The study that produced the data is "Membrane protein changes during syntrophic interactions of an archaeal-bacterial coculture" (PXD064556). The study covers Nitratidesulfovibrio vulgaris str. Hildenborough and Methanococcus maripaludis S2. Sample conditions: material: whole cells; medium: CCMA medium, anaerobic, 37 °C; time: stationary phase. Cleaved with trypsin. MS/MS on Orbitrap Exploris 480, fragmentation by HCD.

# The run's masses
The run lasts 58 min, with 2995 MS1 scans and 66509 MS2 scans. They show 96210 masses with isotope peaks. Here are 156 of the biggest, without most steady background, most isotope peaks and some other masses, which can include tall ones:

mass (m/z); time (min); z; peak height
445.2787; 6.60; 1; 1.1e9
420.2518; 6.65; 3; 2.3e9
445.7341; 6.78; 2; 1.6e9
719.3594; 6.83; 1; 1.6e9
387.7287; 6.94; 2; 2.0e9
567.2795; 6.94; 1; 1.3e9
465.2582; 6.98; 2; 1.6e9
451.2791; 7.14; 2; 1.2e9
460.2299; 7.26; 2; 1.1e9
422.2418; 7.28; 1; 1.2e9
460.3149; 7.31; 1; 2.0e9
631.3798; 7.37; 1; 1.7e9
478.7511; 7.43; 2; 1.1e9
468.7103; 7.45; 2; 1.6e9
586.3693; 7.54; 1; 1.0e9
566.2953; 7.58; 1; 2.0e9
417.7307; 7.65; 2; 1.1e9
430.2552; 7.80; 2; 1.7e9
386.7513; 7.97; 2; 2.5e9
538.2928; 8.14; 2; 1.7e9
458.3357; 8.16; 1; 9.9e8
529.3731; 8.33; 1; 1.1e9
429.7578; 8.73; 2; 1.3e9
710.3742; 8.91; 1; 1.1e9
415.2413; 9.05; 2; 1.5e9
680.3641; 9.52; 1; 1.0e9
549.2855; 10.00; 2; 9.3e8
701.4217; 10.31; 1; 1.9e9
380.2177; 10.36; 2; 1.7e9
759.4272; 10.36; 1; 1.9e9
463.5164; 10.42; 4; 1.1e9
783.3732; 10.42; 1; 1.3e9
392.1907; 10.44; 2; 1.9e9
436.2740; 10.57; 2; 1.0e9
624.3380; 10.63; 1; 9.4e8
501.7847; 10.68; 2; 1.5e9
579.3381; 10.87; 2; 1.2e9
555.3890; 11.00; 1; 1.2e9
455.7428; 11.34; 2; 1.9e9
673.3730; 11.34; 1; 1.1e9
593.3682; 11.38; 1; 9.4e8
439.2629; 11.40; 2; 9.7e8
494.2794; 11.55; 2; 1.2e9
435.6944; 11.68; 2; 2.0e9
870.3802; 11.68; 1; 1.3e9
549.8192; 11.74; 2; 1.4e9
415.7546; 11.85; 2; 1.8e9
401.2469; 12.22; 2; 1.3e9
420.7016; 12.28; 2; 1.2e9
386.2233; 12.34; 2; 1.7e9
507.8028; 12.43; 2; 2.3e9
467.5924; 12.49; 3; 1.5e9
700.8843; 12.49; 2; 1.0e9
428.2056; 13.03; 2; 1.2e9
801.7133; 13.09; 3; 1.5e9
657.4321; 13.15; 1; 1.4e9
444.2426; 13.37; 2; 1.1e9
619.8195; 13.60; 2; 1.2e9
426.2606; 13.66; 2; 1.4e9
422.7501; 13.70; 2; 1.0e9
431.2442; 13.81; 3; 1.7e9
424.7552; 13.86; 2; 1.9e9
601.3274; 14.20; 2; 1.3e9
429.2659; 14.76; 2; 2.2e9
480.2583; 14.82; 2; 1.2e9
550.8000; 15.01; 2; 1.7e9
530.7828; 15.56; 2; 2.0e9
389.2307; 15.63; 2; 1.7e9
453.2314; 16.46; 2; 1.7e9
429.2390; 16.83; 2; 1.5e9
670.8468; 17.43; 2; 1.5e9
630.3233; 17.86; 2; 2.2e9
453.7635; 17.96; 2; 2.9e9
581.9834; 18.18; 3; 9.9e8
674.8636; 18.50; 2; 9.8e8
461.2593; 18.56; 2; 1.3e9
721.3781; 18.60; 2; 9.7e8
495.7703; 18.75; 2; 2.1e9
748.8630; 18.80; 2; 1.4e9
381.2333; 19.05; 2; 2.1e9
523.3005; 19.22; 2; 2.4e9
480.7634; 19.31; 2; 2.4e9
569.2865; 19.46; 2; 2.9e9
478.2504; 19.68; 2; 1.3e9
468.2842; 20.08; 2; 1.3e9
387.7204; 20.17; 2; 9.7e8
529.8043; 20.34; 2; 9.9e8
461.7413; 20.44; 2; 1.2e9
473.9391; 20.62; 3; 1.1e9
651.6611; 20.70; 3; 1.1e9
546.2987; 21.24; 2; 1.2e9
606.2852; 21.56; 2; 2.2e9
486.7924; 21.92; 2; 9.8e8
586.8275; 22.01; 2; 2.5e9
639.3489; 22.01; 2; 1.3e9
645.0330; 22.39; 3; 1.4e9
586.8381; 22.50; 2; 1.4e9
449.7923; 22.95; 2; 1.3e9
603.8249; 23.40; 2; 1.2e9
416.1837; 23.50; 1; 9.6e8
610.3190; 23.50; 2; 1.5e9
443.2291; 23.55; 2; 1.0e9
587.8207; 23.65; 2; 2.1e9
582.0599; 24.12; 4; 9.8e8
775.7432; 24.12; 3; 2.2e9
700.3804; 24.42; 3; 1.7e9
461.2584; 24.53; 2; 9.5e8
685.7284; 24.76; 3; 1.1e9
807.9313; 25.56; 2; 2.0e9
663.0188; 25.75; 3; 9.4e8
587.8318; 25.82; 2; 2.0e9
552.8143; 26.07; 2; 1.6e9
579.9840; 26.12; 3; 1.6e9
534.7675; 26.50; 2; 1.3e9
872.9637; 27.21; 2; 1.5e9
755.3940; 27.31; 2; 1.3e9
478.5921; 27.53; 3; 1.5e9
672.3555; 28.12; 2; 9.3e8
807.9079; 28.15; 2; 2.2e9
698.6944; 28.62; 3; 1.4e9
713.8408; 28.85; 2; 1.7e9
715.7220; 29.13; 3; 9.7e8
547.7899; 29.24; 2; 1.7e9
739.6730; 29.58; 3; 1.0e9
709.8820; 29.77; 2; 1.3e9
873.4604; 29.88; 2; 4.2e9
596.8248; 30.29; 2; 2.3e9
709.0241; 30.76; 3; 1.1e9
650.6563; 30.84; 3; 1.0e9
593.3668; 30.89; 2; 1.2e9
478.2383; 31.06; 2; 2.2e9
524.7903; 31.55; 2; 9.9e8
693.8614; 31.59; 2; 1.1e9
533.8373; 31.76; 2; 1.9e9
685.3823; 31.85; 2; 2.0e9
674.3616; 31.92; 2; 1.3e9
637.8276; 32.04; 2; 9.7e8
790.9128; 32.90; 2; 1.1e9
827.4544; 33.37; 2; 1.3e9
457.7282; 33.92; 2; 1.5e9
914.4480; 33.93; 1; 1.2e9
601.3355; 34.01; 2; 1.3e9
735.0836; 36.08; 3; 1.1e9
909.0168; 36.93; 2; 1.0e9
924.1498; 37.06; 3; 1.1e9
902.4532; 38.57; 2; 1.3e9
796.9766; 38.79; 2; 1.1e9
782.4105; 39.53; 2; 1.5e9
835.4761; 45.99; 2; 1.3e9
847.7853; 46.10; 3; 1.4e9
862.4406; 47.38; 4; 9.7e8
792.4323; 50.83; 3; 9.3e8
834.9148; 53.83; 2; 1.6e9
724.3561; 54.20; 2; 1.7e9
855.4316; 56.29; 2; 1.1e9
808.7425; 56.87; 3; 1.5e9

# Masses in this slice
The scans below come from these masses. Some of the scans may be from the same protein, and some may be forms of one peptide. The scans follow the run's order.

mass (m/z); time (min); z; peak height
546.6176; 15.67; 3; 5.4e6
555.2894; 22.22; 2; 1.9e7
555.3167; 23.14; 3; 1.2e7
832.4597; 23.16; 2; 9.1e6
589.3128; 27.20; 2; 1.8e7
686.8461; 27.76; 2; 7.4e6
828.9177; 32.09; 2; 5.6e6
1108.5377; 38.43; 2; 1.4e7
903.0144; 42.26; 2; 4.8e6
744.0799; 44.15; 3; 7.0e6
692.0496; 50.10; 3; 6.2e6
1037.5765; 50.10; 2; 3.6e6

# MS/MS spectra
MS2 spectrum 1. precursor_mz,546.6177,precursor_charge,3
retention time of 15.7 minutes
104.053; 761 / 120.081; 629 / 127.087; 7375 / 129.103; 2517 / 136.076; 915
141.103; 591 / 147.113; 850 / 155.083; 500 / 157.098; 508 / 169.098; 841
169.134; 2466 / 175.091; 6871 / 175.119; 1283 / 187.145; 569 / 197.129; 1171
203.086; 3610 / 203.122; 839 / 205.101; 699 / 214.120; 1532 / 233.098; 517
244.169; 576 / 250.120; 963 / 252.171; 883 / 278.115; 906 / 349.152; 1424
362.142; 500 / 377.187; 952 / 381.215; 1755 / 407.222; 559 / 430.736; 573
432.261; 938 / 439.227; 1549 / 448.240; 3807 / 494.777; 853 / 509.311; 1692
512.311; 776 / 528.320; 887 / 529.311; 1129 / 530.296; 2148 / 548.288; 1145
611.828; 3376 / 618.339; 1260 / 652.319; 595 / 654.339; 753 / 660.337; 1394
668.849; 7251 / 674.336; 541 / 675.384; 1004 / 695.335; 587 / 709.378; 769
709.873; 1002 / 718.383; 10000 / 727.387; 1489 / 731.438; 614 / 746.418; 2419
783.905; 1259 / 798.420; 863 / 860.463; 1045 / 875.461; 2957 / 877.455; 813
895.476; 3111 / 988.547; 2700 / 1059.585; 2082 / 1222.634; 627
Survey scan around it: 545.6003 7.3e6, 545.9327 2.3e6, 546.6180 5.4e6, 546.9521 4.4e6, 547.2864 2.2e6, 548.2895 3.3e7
Top candidate: AMVNYALEAKDREK
P(correct): 0.99
Could also be: none close
Protein: Pyruvate carboxylase subunit A (pycA, Q6M0D0, Methanococcus maripaludis)
Ion assignments:
  147.113 y(1)
  432.261 y(3)
  675.384 y(5)
  746.418 y(6)
  875.461 y(7)
  988.547 y(8)
  494.777 y(8)^2
  1059.585 y(9)
  530.296 y(9)^2
  611.828 y(10)^2
  668.849 y(11)^2
  718.383 y(12)^2
  783.905 y(13)^2
  203.086 b(2)
  129.103 y(1)-H2O
  660.337 y(11)-NH3^2
  709.378 y(12)-H2O^2
  709.873 y(12)-NH3^2
  175.091 a(2)
  214.120 int. VN
  250.120 int. NY-CO
  278.115 int. NY
  349.152 int. NYA
  104.053 Imm-M
  136.076 Imm-Y

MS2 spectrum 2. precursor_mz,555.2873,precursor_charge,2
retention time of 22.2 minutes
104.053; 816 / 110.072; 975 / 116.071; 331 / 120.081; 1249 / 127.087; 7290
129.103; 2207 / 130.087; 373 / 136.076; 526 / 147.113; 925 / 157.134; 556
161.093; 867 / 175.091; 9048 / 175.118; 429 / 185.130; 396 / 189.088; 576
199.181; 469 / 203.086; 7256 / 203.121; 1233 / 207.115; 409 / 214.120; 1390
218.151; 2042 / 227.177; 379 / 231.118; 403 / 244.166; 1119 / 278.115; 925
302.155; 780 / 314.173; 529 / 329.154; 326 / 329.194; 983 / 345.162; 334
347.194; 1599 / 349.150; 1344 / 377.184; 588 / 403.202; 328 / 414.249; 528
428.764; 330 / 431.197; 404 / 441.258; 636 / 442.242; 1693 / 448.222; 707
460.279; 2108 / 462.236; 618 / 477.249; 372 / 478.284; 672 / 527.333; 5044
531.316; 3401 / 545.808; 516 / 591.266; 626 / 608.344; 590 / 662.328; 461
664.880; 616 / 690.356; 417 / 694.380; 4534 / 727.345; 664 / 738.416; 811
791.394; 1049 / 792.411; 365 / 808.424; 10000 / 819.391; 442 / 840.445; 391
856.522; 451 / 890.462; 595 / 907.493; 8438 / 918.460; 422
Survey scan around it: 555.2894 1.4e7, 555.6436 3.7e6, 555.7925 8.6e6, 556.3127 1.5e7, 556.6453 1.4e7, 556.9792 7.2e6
Compared with scan 1, this peptide measures about 528.27 Da lighter. Shared peaks include that scan's b(2) and y(1). Shifted by that mass: scan 1's y(6) to 218.151 (y(2) here), y(7) to 347.194 (y(3) here), y(8) to 460.279 (y(4) here), y(9) to 531.316 (y(5) here).
Top candidate: AMVNYALEAK
P(correct): 0.99
Could also be: none close
Protein: Pyruvate carboxylase subunit A (pycA, Q6M0D0, Methanococcus maripaludis)
Ion assignments:
  147.113 y(1)
  218.151 y(2)
  347.194 y(3)
  460.279 y(4)
  531.316 y(5)
  694.380 y(6)
  808.424 y(7)
  907.493 y(8)
  203.086 b(2)
  302.155 b(3)
  129.103 y(1)-H2O
  130.087 y(1)-NH3
  791.394 y(7)-NH3
  890.462 y(8)-NH3
  175.091 a(2)
  157.134 int. AL-CO
  185.130 int. AL
  203.121 int. MV-CO
  214.120 int. VN
  231.118 int. MV
  278.115 int. NY
  314.173 int. ALE
  345.162 int. MVN
  349.150 int. NYA
  377.184 int. VNY
  448.222 int. VNYA
  462.236 int. NYAL
  104.053 Imm-M
  136.076 Imm-Y

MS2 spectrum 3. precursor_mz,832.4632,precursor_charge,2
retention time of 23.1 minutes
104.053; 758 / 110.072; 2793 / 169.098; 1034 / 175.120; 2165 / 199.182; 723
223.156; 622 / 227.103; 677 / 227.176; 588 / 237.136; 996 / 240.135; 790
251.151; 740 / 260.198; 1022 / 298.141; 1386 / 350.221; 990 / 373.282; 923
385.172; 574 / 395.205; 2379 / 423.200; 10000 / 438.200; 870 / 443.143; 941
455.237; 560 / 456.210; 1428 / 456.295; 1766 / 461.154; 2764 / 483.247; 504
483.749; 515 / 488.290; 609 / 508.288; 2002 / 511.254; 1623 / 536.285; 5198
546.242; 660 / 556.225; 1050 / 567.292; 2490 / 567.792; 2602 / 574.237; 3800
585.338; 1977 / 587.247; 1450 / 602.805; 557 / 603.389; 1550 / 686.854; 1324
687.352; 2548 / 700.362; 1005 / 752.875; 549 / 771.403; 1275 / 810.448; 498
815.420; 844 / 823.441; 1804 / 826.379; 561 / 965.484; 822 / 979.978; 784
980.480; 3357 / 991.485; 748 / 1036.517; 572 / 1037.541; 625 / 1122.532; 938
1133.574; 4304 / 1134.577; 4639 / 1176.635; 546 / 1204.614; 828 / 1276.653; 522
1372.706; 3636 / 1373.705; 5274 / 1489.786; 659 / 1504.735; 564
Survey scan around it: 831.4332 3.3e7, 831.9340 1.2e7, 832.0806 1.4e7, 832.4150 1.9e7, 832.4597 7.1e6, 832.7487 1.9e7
Top candidate: IITYGLTREEAIER
P(correct): 0.60
Could also be: none close
Protein: Pyruvate carboxylase subunit A (pycA, Q6M0D0, Methanococcus maripaludis), if the peptide is right
Ion assignments:
  175.120 y(1)
  488.290 y(4)
  227.176 b(2)
  1176.635 b(10)
  1489.786 b(13)
  199.182 a(2)
  823.441 parent-H2O^2
Apparently also in the isolation window: ADVHIPEASAMPAAPAGHADEPAIR, 3+, precursor 832.08. Ions: b(4) 423.200, y(4) 456.295, b(5) 536.285, y(5) 585.338, y(6) 700.362, y(7) 771.403, y(9) 965.484, b(10) 991.485, y(10) 1036.517, b(11) 1122.532, y(11) 1133.574, y(12) 1204.614, y(14) 1372.706

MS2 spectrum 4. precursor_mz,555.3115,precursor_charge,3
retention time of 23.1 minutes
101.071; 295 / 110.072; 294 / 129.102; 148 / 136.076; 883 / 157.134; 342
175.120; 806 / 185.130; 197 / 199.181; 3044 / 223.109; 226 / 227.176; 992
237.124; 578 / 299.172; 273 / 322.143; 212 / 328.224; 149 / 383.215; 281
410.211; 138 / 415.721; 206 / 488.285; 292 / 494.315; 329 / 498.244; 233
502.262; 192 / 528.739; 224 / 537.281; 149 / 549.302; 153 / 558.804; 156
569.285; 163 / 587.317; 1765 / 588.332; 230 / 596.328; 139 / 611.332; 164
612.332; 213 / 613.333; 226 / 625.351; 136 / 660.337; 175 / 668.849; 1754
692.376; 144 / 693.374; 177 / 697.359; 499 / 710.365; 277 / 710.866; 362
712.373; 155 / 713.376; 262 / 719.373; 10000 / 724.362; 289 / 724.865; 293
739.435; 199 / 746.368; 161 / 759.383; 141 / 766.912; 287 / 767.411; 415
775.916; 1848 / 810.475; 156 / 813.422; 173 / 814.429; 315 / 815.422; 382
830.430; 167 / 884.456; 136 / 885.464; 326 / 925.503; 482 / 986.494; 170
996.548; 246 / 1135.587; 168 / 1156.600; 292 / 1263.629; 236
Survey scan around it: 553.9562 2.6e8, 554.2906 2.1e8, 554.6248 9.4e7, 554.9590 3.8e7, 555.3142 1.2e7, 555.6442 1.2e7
Top candidate: IITYGLTREEAIER
P(correct): 0.99
Could also be: none close
Protein: Pyruvate carboxylase subunit A (pycA, Q6M0D0, Methanococcus maripaludis)
Ion assignments:
  175.120 y(1)
  488.285 y(4)
  746.368 y(6)
  502.262 y(8)^2
  558.804 y(9)^2
  587.317 y(10)^2
  668.849 y(11)^2
  719.373 y(12)^2
  775.916 y(13)^2
  227.176 b(2)
  328.224 b(3)
  884.456 y(7)-H2O
  986.494 y(8)-NH3
  1156.600 y(10)-NH3
  660.337 y(11)-NH3^2
  710.365 y(12)-H2O^2
  710.866 y(12)-NH3^2
  766.912 y(13)-H2O^2
  199.181 a(2)
  549.302 parent-H2O^3
  157.134 int. AI-CO
  185.130 int. AI
  322.143 int. TYG
  136.076 Imm-Y
  767.411 y(13)-H2O^2 13C
Apparently also in the isolation window: QGLQVSYATTLDHAR, 3+, precursor 553.96. Ions: b(3) 299.172, y(3) 383.215, y(4) 498.244, y(5) 611.332, b(6) 613.333, y(6) 712.373, y(7) 813.422

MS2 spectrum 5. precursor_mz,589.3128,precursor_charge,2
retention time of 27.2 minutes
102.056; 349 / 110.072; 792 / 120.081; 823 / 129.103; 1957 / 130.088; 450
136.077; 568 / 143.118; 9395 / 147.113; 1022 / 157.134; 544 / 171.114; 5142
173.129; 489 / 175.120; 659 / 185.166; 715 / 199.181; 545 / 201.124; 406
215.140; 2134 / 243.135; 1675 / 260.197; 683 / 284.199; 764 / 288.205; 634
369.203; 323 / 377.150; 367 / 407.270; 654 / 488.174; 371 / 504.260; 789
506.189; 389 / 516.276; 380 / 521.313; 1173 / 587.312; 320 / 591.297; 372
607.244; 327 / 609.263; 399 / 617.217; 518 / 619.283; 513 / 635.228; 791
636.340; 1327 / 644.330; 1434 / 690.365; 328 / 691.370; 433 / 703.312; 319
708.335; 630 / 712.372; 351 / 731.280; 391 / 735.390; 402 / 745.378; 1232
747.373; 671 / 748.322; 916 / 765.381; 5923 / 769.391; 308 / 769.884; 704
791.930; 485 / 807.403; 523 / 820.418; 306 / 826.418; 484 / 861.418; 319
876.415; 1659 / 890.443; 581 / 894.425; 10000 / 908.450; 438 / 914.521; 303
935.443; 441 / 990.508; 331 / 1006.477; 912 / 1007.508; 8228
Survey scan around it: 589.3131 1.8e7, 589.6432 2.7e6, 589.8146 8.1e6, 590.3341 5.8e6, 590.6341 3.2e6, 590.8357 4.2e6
Top candidate: AVIEEDNFLK
P(correct): 0.50
Could also be: AVIEEDNFIK (prob. 0.50)
I/L variants: identical fragment masses.
Protein: Pyruvate carboxylase subunit A (pycA, Q6M0D0, Methanococcus maripaludis)
Ion assignments (first sequence):
  147.113 y(1)
  260.197 y(2)
  407.270 y(3)
  521.313 y(4)
  636.340 y(5)
  765.381 y(6)
  894.425 y(7)
  1007.508 y(8)
  504.260 y(8)^2
  171.114 b(2)
  284.199 b(3)
  129.103 y(1)-H2O
  130.088 y(1)-NH3
  747.373 y(6)-H2O
  876.415 y(7)-H2O
  143.118 a(2)
  215.140 int. IE-CO
  243.135 int. IE
  377.150 int. DNF
  506.189 int. EDNF
  102.056 Imm-E
  120.081 Imm-F
Apparently also in the isolation window: GVDAHEVVTLTGAFHGR, 3+, precursor 589.31. Ions: y(1) 175.120, y(3) 369.203, y(5) 587.312, b(6) 609.263, y(6) 644.330, b(7) 708.335, y(7) 745.378, b(8) 807.403, b(9) 908.450

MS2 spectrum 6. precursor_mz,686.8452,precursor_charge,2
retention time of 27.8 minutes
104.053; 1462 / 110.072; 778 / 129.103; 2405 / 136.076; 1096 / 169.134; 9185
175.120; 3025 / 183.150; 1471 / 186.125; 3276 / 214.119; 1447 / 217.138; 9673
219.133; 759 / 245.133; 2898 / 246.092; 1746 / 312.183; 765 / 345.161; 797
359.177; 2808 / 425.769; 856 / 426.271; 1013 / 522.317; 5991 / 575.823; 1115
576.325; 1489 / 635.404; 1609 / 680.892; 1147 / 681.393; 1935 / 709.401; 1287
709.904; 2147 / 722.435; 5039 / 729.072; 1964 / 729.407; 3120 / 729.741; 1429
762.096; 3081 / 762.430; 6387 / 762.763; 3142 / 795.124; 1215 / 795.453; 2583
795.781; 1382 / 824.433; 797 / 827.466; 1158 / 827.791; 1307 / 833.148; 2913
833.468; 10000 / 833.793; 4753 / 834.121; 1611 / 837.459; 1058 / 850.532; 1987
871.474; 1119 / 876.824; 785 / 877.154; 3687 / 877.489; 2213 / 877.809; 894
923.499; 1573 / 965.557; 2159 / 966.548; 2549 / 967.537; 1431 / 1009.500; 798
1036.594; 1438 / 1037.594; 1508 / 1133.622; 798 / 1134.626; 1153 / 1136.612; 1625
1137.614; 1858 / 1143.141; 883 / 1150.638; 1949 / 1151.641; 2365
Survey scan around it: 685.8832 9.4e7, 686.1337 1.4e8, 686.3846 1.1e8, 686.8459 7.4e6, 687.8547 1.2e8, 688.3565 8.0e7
Top candidate: LSYTQDEITFR
P(correct): 0.60
Could also be: none close
Protein: Pyruvate carboxylase subunit A (pycA, Q6M0D0, Methanococcus maripaludis), if the peptide is right
Ion assignments:
  175.120 y(1)
  1009.500 y(8)
  136.076 Imm-Y
Apparently also in the isolation window: IMNVVGRPVDELGPINADKSLPIHR, 4+, precursor 685.88. Ions: b(2) 245.133, b(3) 359.177, y(4) 522.317, y(6) 722.435, y(8) 965.557, y(9) 1036.594, y(10) 1150.638

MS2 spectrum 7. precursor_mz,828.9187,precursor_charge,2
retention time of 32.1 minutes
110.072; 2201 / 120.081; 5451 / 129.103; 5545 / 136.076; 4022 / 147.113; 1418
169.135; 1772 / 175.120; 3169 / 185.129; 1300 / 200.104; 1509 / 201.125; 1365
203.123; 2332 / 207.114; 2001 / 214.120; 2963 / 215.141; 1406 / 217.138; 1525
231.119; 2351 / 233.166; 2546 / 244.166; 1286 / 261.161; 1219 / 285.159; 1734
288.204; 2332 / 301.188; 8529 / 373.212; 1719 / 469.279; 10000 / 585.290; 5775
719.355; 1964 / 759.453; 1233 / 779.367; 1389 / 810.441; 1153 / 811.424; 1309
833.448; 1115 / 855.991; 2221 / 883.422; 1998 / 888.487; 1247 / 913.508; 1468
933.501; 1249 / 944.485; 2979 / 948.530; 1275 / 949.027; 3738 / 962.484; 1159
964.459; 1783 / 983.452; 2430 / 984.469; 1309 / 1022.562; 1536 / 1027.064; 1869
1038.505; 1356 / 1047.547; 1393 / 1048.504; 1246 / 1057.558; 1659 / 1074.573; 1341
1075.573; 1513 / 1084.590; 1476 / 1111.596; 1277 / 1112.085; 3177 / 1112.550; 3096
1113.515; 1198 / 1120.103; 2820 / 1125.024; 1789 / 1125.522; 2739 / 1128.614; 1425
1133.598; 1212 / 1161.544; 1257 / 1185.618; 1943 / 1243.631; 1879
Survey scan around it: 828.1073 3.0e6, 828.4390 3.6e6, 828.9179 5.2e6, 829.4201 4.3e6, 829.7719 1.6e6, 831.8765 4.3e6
Top candidate: VNAEDAINDFVPAPGK
P(correct): 0.99
Could also be: none close
Protein: Pyruvate carboxylase subunit A (pycA, Q6M0D0, Methanococcus maripaludis)
Ion assignments:
  147.113 y(1)
  301.188 y(3)
  469.279 y(5)
  944.485 y(9)
  1057.558 y(10)
  1128.614 y(11)
  1243.631 y(12)
  214.120 b(2)
  285.159 b(3)
  129.103 y(1)-H2O
  1111.596 y(11)-NH3
  120.081 Imm-F

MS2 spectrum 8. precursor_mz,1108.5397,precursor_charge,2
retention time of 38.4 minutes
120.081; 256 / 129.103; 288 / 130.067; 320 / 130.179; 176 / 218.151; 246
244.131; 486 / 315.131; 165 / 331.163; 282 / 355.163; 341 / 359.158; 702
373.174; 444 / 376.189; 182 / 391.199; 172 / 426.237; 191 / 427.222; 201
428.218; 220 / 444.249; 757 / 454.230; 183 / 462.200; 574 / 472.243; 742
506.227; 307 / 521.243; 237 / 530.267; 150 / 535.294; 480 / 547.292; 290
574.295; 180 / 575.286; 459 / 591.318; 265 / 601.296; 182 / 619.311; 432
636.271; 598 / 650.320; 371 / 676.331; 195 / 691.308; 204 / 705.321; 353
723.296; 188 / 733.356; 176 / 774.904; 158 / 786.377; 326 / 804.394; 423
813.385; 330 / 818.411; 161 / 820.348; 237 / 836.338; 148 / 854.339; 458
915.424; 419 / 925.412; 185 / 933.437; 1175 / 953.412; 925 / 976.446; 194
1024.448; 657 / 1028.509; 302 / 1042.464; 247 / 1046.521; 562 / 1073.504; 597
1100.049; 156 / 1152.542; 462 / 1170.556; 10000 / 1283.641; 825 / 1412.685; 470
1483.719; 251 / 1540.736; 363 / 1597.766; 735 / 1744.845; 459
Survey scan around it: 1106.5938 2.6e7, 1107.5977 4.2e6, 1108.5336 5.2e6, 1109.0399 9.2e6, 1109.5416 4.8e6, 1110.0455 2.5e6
Top candidate: LDSGVFGGAEIPPYYDSMVAK
P(correct): 0.99
Could also be: none close
Protein: Pyruvate carboxylase subunit A (pycA, Q6M0D0, Methanococcus maripaludis)
Ion assignments:
  218.151 y(2)
  535.294 y(5)
  650.320 y(6)
  813.385 y(7)
  976.446 y(8)
  1073.504 y(9)
  1170.556 y(10)
  1283.641 y(11)
  1412.685 y(12)
  1483.719 y(13)
  1540.736 y(14)
  1597.766 y(15)
  1744.845 y(16)
  373.174 b(4)
  472.243 b(5)
  619.311 b(6)
  676.331 b(7)
  733.356 b(8)
  804.394 b(9)
  933.437 b(10)
  1046.521 b(11)
  129.103 y(1)-H2O
  1152.542 y(10)-H2O
  355.163 b(4)-H2O
  454.230 b(5)-H2O
  601.296 b(6)-H2O
  786.377 b(9)-H2O
  915.424 b(10)-H2O
  1028.509 b(11)-H2O
  444.249 a(5)
  591.318 a(6)
  244.131 int. SGV
  315.131 int. GGAE
  359.158 int. DSGV
  391.199 int. SGVF
  521.243 int. PPYY
  636.271 int. PPYYD
  120.081 Imm-F

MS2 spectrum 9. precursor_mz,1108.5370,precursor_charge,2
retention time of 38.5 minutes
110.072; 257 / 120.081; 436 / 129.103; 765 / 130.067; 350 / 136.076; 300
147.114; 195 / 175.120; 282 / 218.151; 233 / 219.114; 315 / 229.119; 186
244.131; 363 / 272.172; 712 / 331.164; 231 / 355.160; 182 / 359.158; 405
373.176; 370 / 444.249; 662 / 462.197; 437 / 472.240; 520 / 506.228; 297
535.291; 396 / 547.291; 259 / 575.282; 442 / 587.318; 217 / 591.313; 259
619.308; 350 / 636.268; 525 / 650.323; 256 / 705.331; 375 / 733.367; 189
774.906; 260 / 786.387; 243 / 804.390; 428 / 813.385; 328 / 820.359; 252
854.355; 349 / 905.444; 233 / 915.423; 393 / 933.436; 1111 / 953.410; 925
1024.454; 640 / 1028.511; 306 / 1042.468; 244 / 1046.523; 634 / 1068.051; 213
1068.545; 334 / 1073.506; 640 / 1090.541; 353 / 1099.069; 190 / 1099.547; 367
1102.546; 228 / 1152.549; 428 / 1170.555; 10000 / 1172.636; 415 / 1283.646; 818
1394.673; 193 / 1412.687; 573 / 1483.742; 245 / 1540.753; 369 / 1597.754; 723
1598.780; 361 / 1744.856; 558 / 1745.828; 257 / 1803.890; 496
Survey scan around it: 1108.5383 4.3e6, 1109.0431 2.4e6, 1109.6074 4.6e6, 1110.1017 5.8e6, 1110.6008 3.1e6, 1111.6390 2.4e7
Same precursor as scan 8 and at about the same time. The peaks in common include scan 8's y(9), y(10), y(11), y(12), y(13), y(14), y(15) and y(16).
Top candidate: LDSGVFGGAEIPPYYDSMVAK
P(correct): 0.99
Could also be: none close
Protein: Pyruvate carboxylase subunit A (pycA, Q6M0D0, Methanococcus maripaludis)
Ion assignments:
  147.114 y(1)
  218.151 y(2)
  535.291 y(5)
  650.323 y(6)
  813.385 y(7)
  1073.506 y(9)
  1170.555 y(10)
  1283.646 y(11)
  1412.687 y(12)
  1483.742 y(13)
  1540.753 y(14)
  1597.754 y(15)
  1744.856 y(16)
  229.119 b(2)
  373.176 b(4)
  472.240 b(5)
  619.308 b(6)
  804.390 b(9)
  933.436 b(10)
  1046.523 b(11)
  129.103 y(1)-H2O
  1152.549 y(10)-H2O
  1394.673 y(12)-H2O
  733.367 y(13)-H2O^2
  355.160 b(4)-H2O
  786.387 b(9)-H2O
  915.423 b(10)-H2O
  1028.511 b(11)-H2O
  444.249 a(5)
  591.313 a(6)
  905.444 a(10)
  1099.547 parent-H2O^2
  244.131 int. SGV
  359.158 int. DSGV
  636.268 int. PPYYD
  120.081 Imm-F
  136.076 Imm-Y

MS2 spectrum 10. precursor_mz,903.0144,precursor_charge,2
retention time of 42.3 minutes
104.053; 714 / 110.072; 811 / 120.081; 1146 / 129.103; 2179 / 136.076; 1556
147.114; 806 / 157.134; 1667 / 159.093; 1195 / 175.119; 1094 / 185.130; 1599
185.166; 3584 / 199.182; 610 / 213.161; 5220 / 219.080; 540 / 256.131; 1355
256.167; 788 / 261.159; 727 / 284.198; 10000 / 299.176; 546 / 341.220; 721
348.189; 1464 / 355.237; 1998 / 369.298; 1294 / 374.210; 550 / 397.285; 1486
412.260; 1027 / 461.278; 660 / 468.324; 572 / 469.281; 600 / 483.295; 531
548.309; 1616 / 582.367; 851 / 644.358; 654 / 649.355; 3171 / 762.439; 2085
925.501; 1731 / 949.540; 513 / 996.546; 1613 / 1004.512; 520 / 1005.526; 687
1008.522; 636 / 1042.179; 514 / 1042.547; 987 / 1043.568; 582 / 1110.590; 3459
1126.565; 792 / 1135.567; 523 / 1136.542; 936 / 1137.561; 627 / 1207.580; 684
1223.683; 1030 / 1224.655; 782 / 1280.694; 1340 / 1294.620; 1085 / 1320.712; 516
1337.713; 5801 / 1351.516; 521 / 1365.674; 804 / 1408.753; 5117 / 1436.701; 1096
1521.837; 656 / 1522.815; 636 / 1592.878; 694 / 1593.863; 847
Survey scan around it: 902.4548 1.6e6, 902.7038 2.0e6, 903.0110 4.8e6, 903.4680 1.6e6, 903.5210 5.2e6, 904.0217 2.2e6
Top candidate: VIAIAGGLNAYITSLSNK
P(correct): 0.99
Could also be: none close
Protein: Pyruvate carboxylase subunit A (pycA, Q6M0D0, Methanococcus maripaludis)
Ion assignments:
  147.114 y(1)
  261.159 y(2)
  348.189 y(3)
  461.278 y(4)
  548.309 y(5)
  649.355 y(6)
  762.439 y(7)
  925.501 y(8)
  996.546 y(9)
  1110.590 y(10)
  1223.683 y(11)
  1280.694 y(12)
  1337.713 y(13)
  1408.753 y(14)
  1521.837 y(15)
  1592.878 y(16)
  213.161 b(2)
  284.198 b(3)
  397.285 b(4)
  468.324 b(5)
  582.367 b(7)
  129.103 y(1)-H2O
  185.166 a(2)
  157.134 int. IA-CO
  185.130 int. IA
  256.167 int. AIA
  299.176 int. LNA
  136.076 Imm-Y

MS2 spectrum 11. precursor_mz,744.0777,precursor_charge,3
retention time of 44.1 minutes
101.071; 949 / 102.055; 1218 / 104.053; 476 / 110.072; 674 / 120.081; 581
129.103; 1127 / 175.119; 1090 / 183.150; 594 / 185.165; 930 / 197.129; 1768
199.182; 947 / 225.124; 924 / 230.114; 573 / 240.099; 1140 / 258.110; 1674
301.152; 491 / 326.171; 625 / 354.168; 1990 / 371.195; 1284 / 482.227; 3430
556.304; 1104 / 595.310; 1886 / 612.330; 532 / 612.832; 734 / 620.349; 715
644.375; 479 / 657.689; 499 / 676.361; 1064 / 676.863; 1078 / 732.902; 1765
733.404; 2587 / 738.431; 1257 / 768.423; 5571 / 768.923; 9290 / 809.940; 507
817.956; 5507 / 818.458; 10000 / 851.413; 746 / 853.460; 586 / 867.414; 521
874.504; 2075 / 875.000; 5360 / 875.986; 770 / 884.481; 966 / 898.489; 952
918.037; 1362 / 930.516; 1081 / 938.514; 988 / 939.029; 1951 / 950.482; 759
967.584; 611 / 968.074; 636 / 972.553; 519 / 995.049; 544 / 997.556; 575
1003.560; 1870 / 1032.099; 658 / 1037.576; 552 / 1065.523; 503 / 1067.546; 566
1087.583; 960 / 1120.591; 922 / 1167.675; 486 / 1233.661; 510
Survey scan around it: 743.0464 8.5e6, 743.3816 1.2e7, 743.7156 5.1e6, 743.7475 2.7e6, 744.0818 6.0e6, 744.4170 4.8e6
Top candidate: RALSEYMVLGIITNIPFHR
P(correct): 0.90
Could also be: none close
Protein: Pyruvate carboxylase subunit A (pycA, Q6M0D0, Methanococcus maripaludis)
Ion assignments:
  175.119 y(1)
  556.304 y(4)
  884.481 y(7)
  997.556 y(8)
  1167.675 y(10)
  1037.576 y(18)^2
  851.413 b(7)
  950.482 b(8)
  1120.591 b(10)
  1233.661 b(11)
  102.055 Imm-E
  104.053 Imm-M
  110.072 Imm-H
  120.081 Imm-F

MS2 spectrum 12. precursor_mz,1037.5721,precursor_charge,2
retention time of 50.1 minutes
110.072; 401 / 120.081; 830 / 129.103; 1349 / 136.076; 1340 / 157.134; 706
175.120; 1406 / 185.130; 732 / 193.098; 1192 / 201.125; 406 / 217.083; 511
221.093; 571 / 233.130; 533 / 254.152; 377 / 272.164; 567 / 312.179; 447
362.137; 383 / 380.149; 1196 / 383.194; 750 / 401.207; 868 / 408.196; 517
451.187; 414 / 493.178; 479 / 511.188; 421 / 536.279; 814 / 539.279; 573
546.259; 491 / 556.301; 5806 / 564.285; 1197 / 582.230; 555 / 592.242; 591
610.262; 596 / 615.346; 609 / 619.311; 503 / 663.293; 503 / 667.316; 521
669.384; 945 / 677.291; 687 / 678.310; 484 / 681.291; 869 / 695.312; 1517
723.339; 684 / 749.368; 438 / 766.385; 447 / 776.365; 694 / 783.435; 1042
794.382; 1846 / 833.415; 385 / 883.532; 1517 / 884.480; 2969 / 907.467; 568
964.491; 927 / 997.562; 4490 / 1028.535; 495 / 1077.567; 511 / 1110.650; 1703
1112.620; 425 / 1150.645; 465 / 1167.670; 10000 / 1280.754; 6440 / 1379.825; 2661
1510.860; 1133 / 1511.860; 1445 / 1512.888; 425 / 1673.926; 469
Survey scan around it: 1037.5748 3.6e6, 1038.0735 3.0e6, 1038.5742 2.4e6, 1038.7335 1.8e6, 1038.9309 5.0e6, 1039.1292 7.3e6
Compared with scan 11, this peptide measures about 156.08 Da lighter. The peaks in common include that scan's y(1), y(4), y(7), y(8) and y(10). Moved by the same mass: that scan's b(8) to 794.382 (b(7) here), b(10) to 964.491 (b(9) here), b(11) to 1077.567 (b(10) here).
Top candidate: ALSEYMVLGIITNIPFHR
P(correct): 0.99
Could also be: none close
Protein: Pyruvate carboxylase subunit A (pycA, Q6M0D0, Methanococcus maripaludis)
Ion assignments:
  175.120 y(1)
  312.179 y(2)
  556.301 y(4)
  669.384 y(5)
  783.435 y(6)
  884.480 y(7)
  997.562 y(8)
  1110.650 y(9)
  1167.670 y(10)
  1280.754 y(11)
  1379.825 y(12)
  1510.860 y(13)
  1673.926 y(14)
  185.130 b(2)
  272.164 b(3)
  401.207 b(4)
  695.312 b(6)
  794.382 b(7)
  907.467 b(8)
  964.491 b(9)
  1077.567 b(10)
  539.279 y(4)-NH3
  1150.645 y(10)-NH3
  254.152 b(3)-H2O
  383.194 b(4)-H2O
  546.259 b(5)-H2O
  677.291 b(6)-H2O
  776.365 b(7)-H2O
  157.134 a(2)
  667.316 a(6)
  766.385 a(7)
  201.125 int. LS
  217.083 int. SE
  362.137 int. SEY-H2O
  380.149 int. SEY
  511.188 int. SEYM
  110.072 Imm-H
  120.081 Imm-F
  136.076 Imm-Y
  1511.860 y(13) 13C

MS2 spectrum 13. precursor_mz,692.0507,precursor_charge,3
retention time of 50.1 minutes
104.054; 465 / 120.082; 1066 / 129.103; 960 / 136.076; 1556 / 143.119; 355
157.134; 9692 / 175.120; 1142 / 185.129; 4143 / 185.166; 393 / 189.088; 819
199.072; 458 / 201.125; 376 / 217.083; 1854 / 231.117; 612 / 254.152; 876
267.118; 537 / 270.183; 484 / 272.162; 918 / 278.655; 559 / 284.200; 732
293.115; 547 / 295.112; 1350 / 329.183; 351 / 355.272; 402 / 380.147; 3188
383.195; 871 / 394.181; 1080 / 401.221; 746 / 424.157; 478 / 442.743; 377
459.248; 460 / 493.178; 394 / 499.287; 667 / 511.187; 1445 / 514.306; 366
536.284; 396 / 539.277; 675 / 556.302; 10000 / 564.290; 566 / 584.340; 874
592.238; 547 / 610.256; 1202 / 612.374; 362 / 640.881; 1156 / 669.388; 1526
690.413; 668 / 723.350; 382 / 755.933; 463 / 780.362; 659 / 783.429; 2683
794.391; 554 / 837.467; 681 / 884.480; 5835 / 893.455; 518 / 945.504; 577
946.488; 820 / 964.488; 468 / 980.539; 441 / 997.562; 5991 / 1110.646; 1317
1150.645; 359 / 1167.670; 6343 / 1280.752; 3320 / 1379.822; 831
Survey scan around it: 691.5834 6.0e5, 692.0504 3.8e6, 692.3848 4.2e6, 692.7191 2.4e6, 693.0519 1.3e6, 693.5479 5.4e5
Same neutral mass as scan 12, at another charge and at about the same time. Shared peaks include scan 12's y(5), y(6), y(7), y(8), y(9), y(10), y(11) and y(12).
Top candidate: ALSEYMVLGIITNIPFHR
P(correct): 0.99
Could also be: none close
Protein: Pyruvate carboxylase subunit A (pycA, Q6M0D0, Methanococcus maripaludis)
Ion assignments:
  175.120 y(1)
  459.248 y(3)
  556.302 y(4)
  278.655 y(4)^2
  669.388 y(5)
  783.429 y(6)
  884.480 y(7)
  442.743 y(7)^2
  997.562 y(8)
  499.287 y(8)^2
  1110.646 y(9)
  1167.670 y(10)
  584.340 y(10)^2
  1280.752 y(11)
  640.881 y(11)^2
  1379.822 y(12)
  690.413 y(12)^2
  755.933 y(13)^2
  837.467 y(14)^2
  945.504 y(16)^2
  185.129 b(2)
  272.162 b(3)
  964.488 b(9)
  539.277 y(4)-NH3
  980.539 y(8)-NH3
  1150.645 y(10)-NH3
  254.152 b(3)-H2O
  383.195 b(4)-H2O
  157.134 a(2)
  189.088 int. SE-CO
  199.072 int. SE-H2O
  201.125 int. LS
  217.083 int. SE
  231.117 int. MV
  267.118 int. YM-CO
  270.183 int. VLG
  284.200 int. LGI
  293.115 int. EY
  295.112 int. YM
  329.183 int. ITN
  380.147 int. SEY
  394.181 int. YMV
  401.221 int. MVLG
  424.157 int. EYM
  511.187 int. SEYM
  104.054 Imm-M
  120.082 Imm-F
  136.076 Imm-Y

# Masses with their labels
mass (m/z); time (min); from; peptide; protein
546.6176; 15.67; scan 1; AMVNYALEAKDREK; pycA
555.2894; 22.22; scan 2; AMVNYALEAK; pycA
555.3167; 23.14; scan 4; IITYGLTREEAIER; pycA
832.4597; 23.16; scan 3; IITYGLTREEAIER (uncertain); pycA, if the peptide is right
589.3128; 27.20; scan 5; AVIEEDNFLK (I or L uncertain); pycA
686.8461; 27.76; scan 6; LSYTQDEITFR (uncertain); pycA, if the peptide is right
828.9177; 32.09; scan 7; VNAEDAINDFVPAPGK; pycA
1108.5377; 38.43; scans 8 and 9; LDSGVFGGAEIPPYYDSMVAK; pycA
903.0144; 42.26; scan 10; VIAIAGGLNAYITSLSNK; pycA
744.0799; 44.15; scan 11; RALSEYMVLGIITNIPFHR; pycA
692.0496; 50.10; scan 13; ALSEYMVLGIITNIPFHR; pycA
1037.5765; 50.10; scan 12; ALSEYMVLGIITNIPFHR; pycA

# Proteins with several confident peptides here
- Scans 1, 2, 4, 5, 7, 8, 9, 10, 11, 12 and 13: 9 peptides of Pyruvate carboxylase subunit A (pycA, Q6M0D0, Methanococcus maripaludis). These scans cover residues 338-353, 367-401, 404-432, 450-463 and 476-493 of its 501 residues. Scans 3 and 6 may belong here too.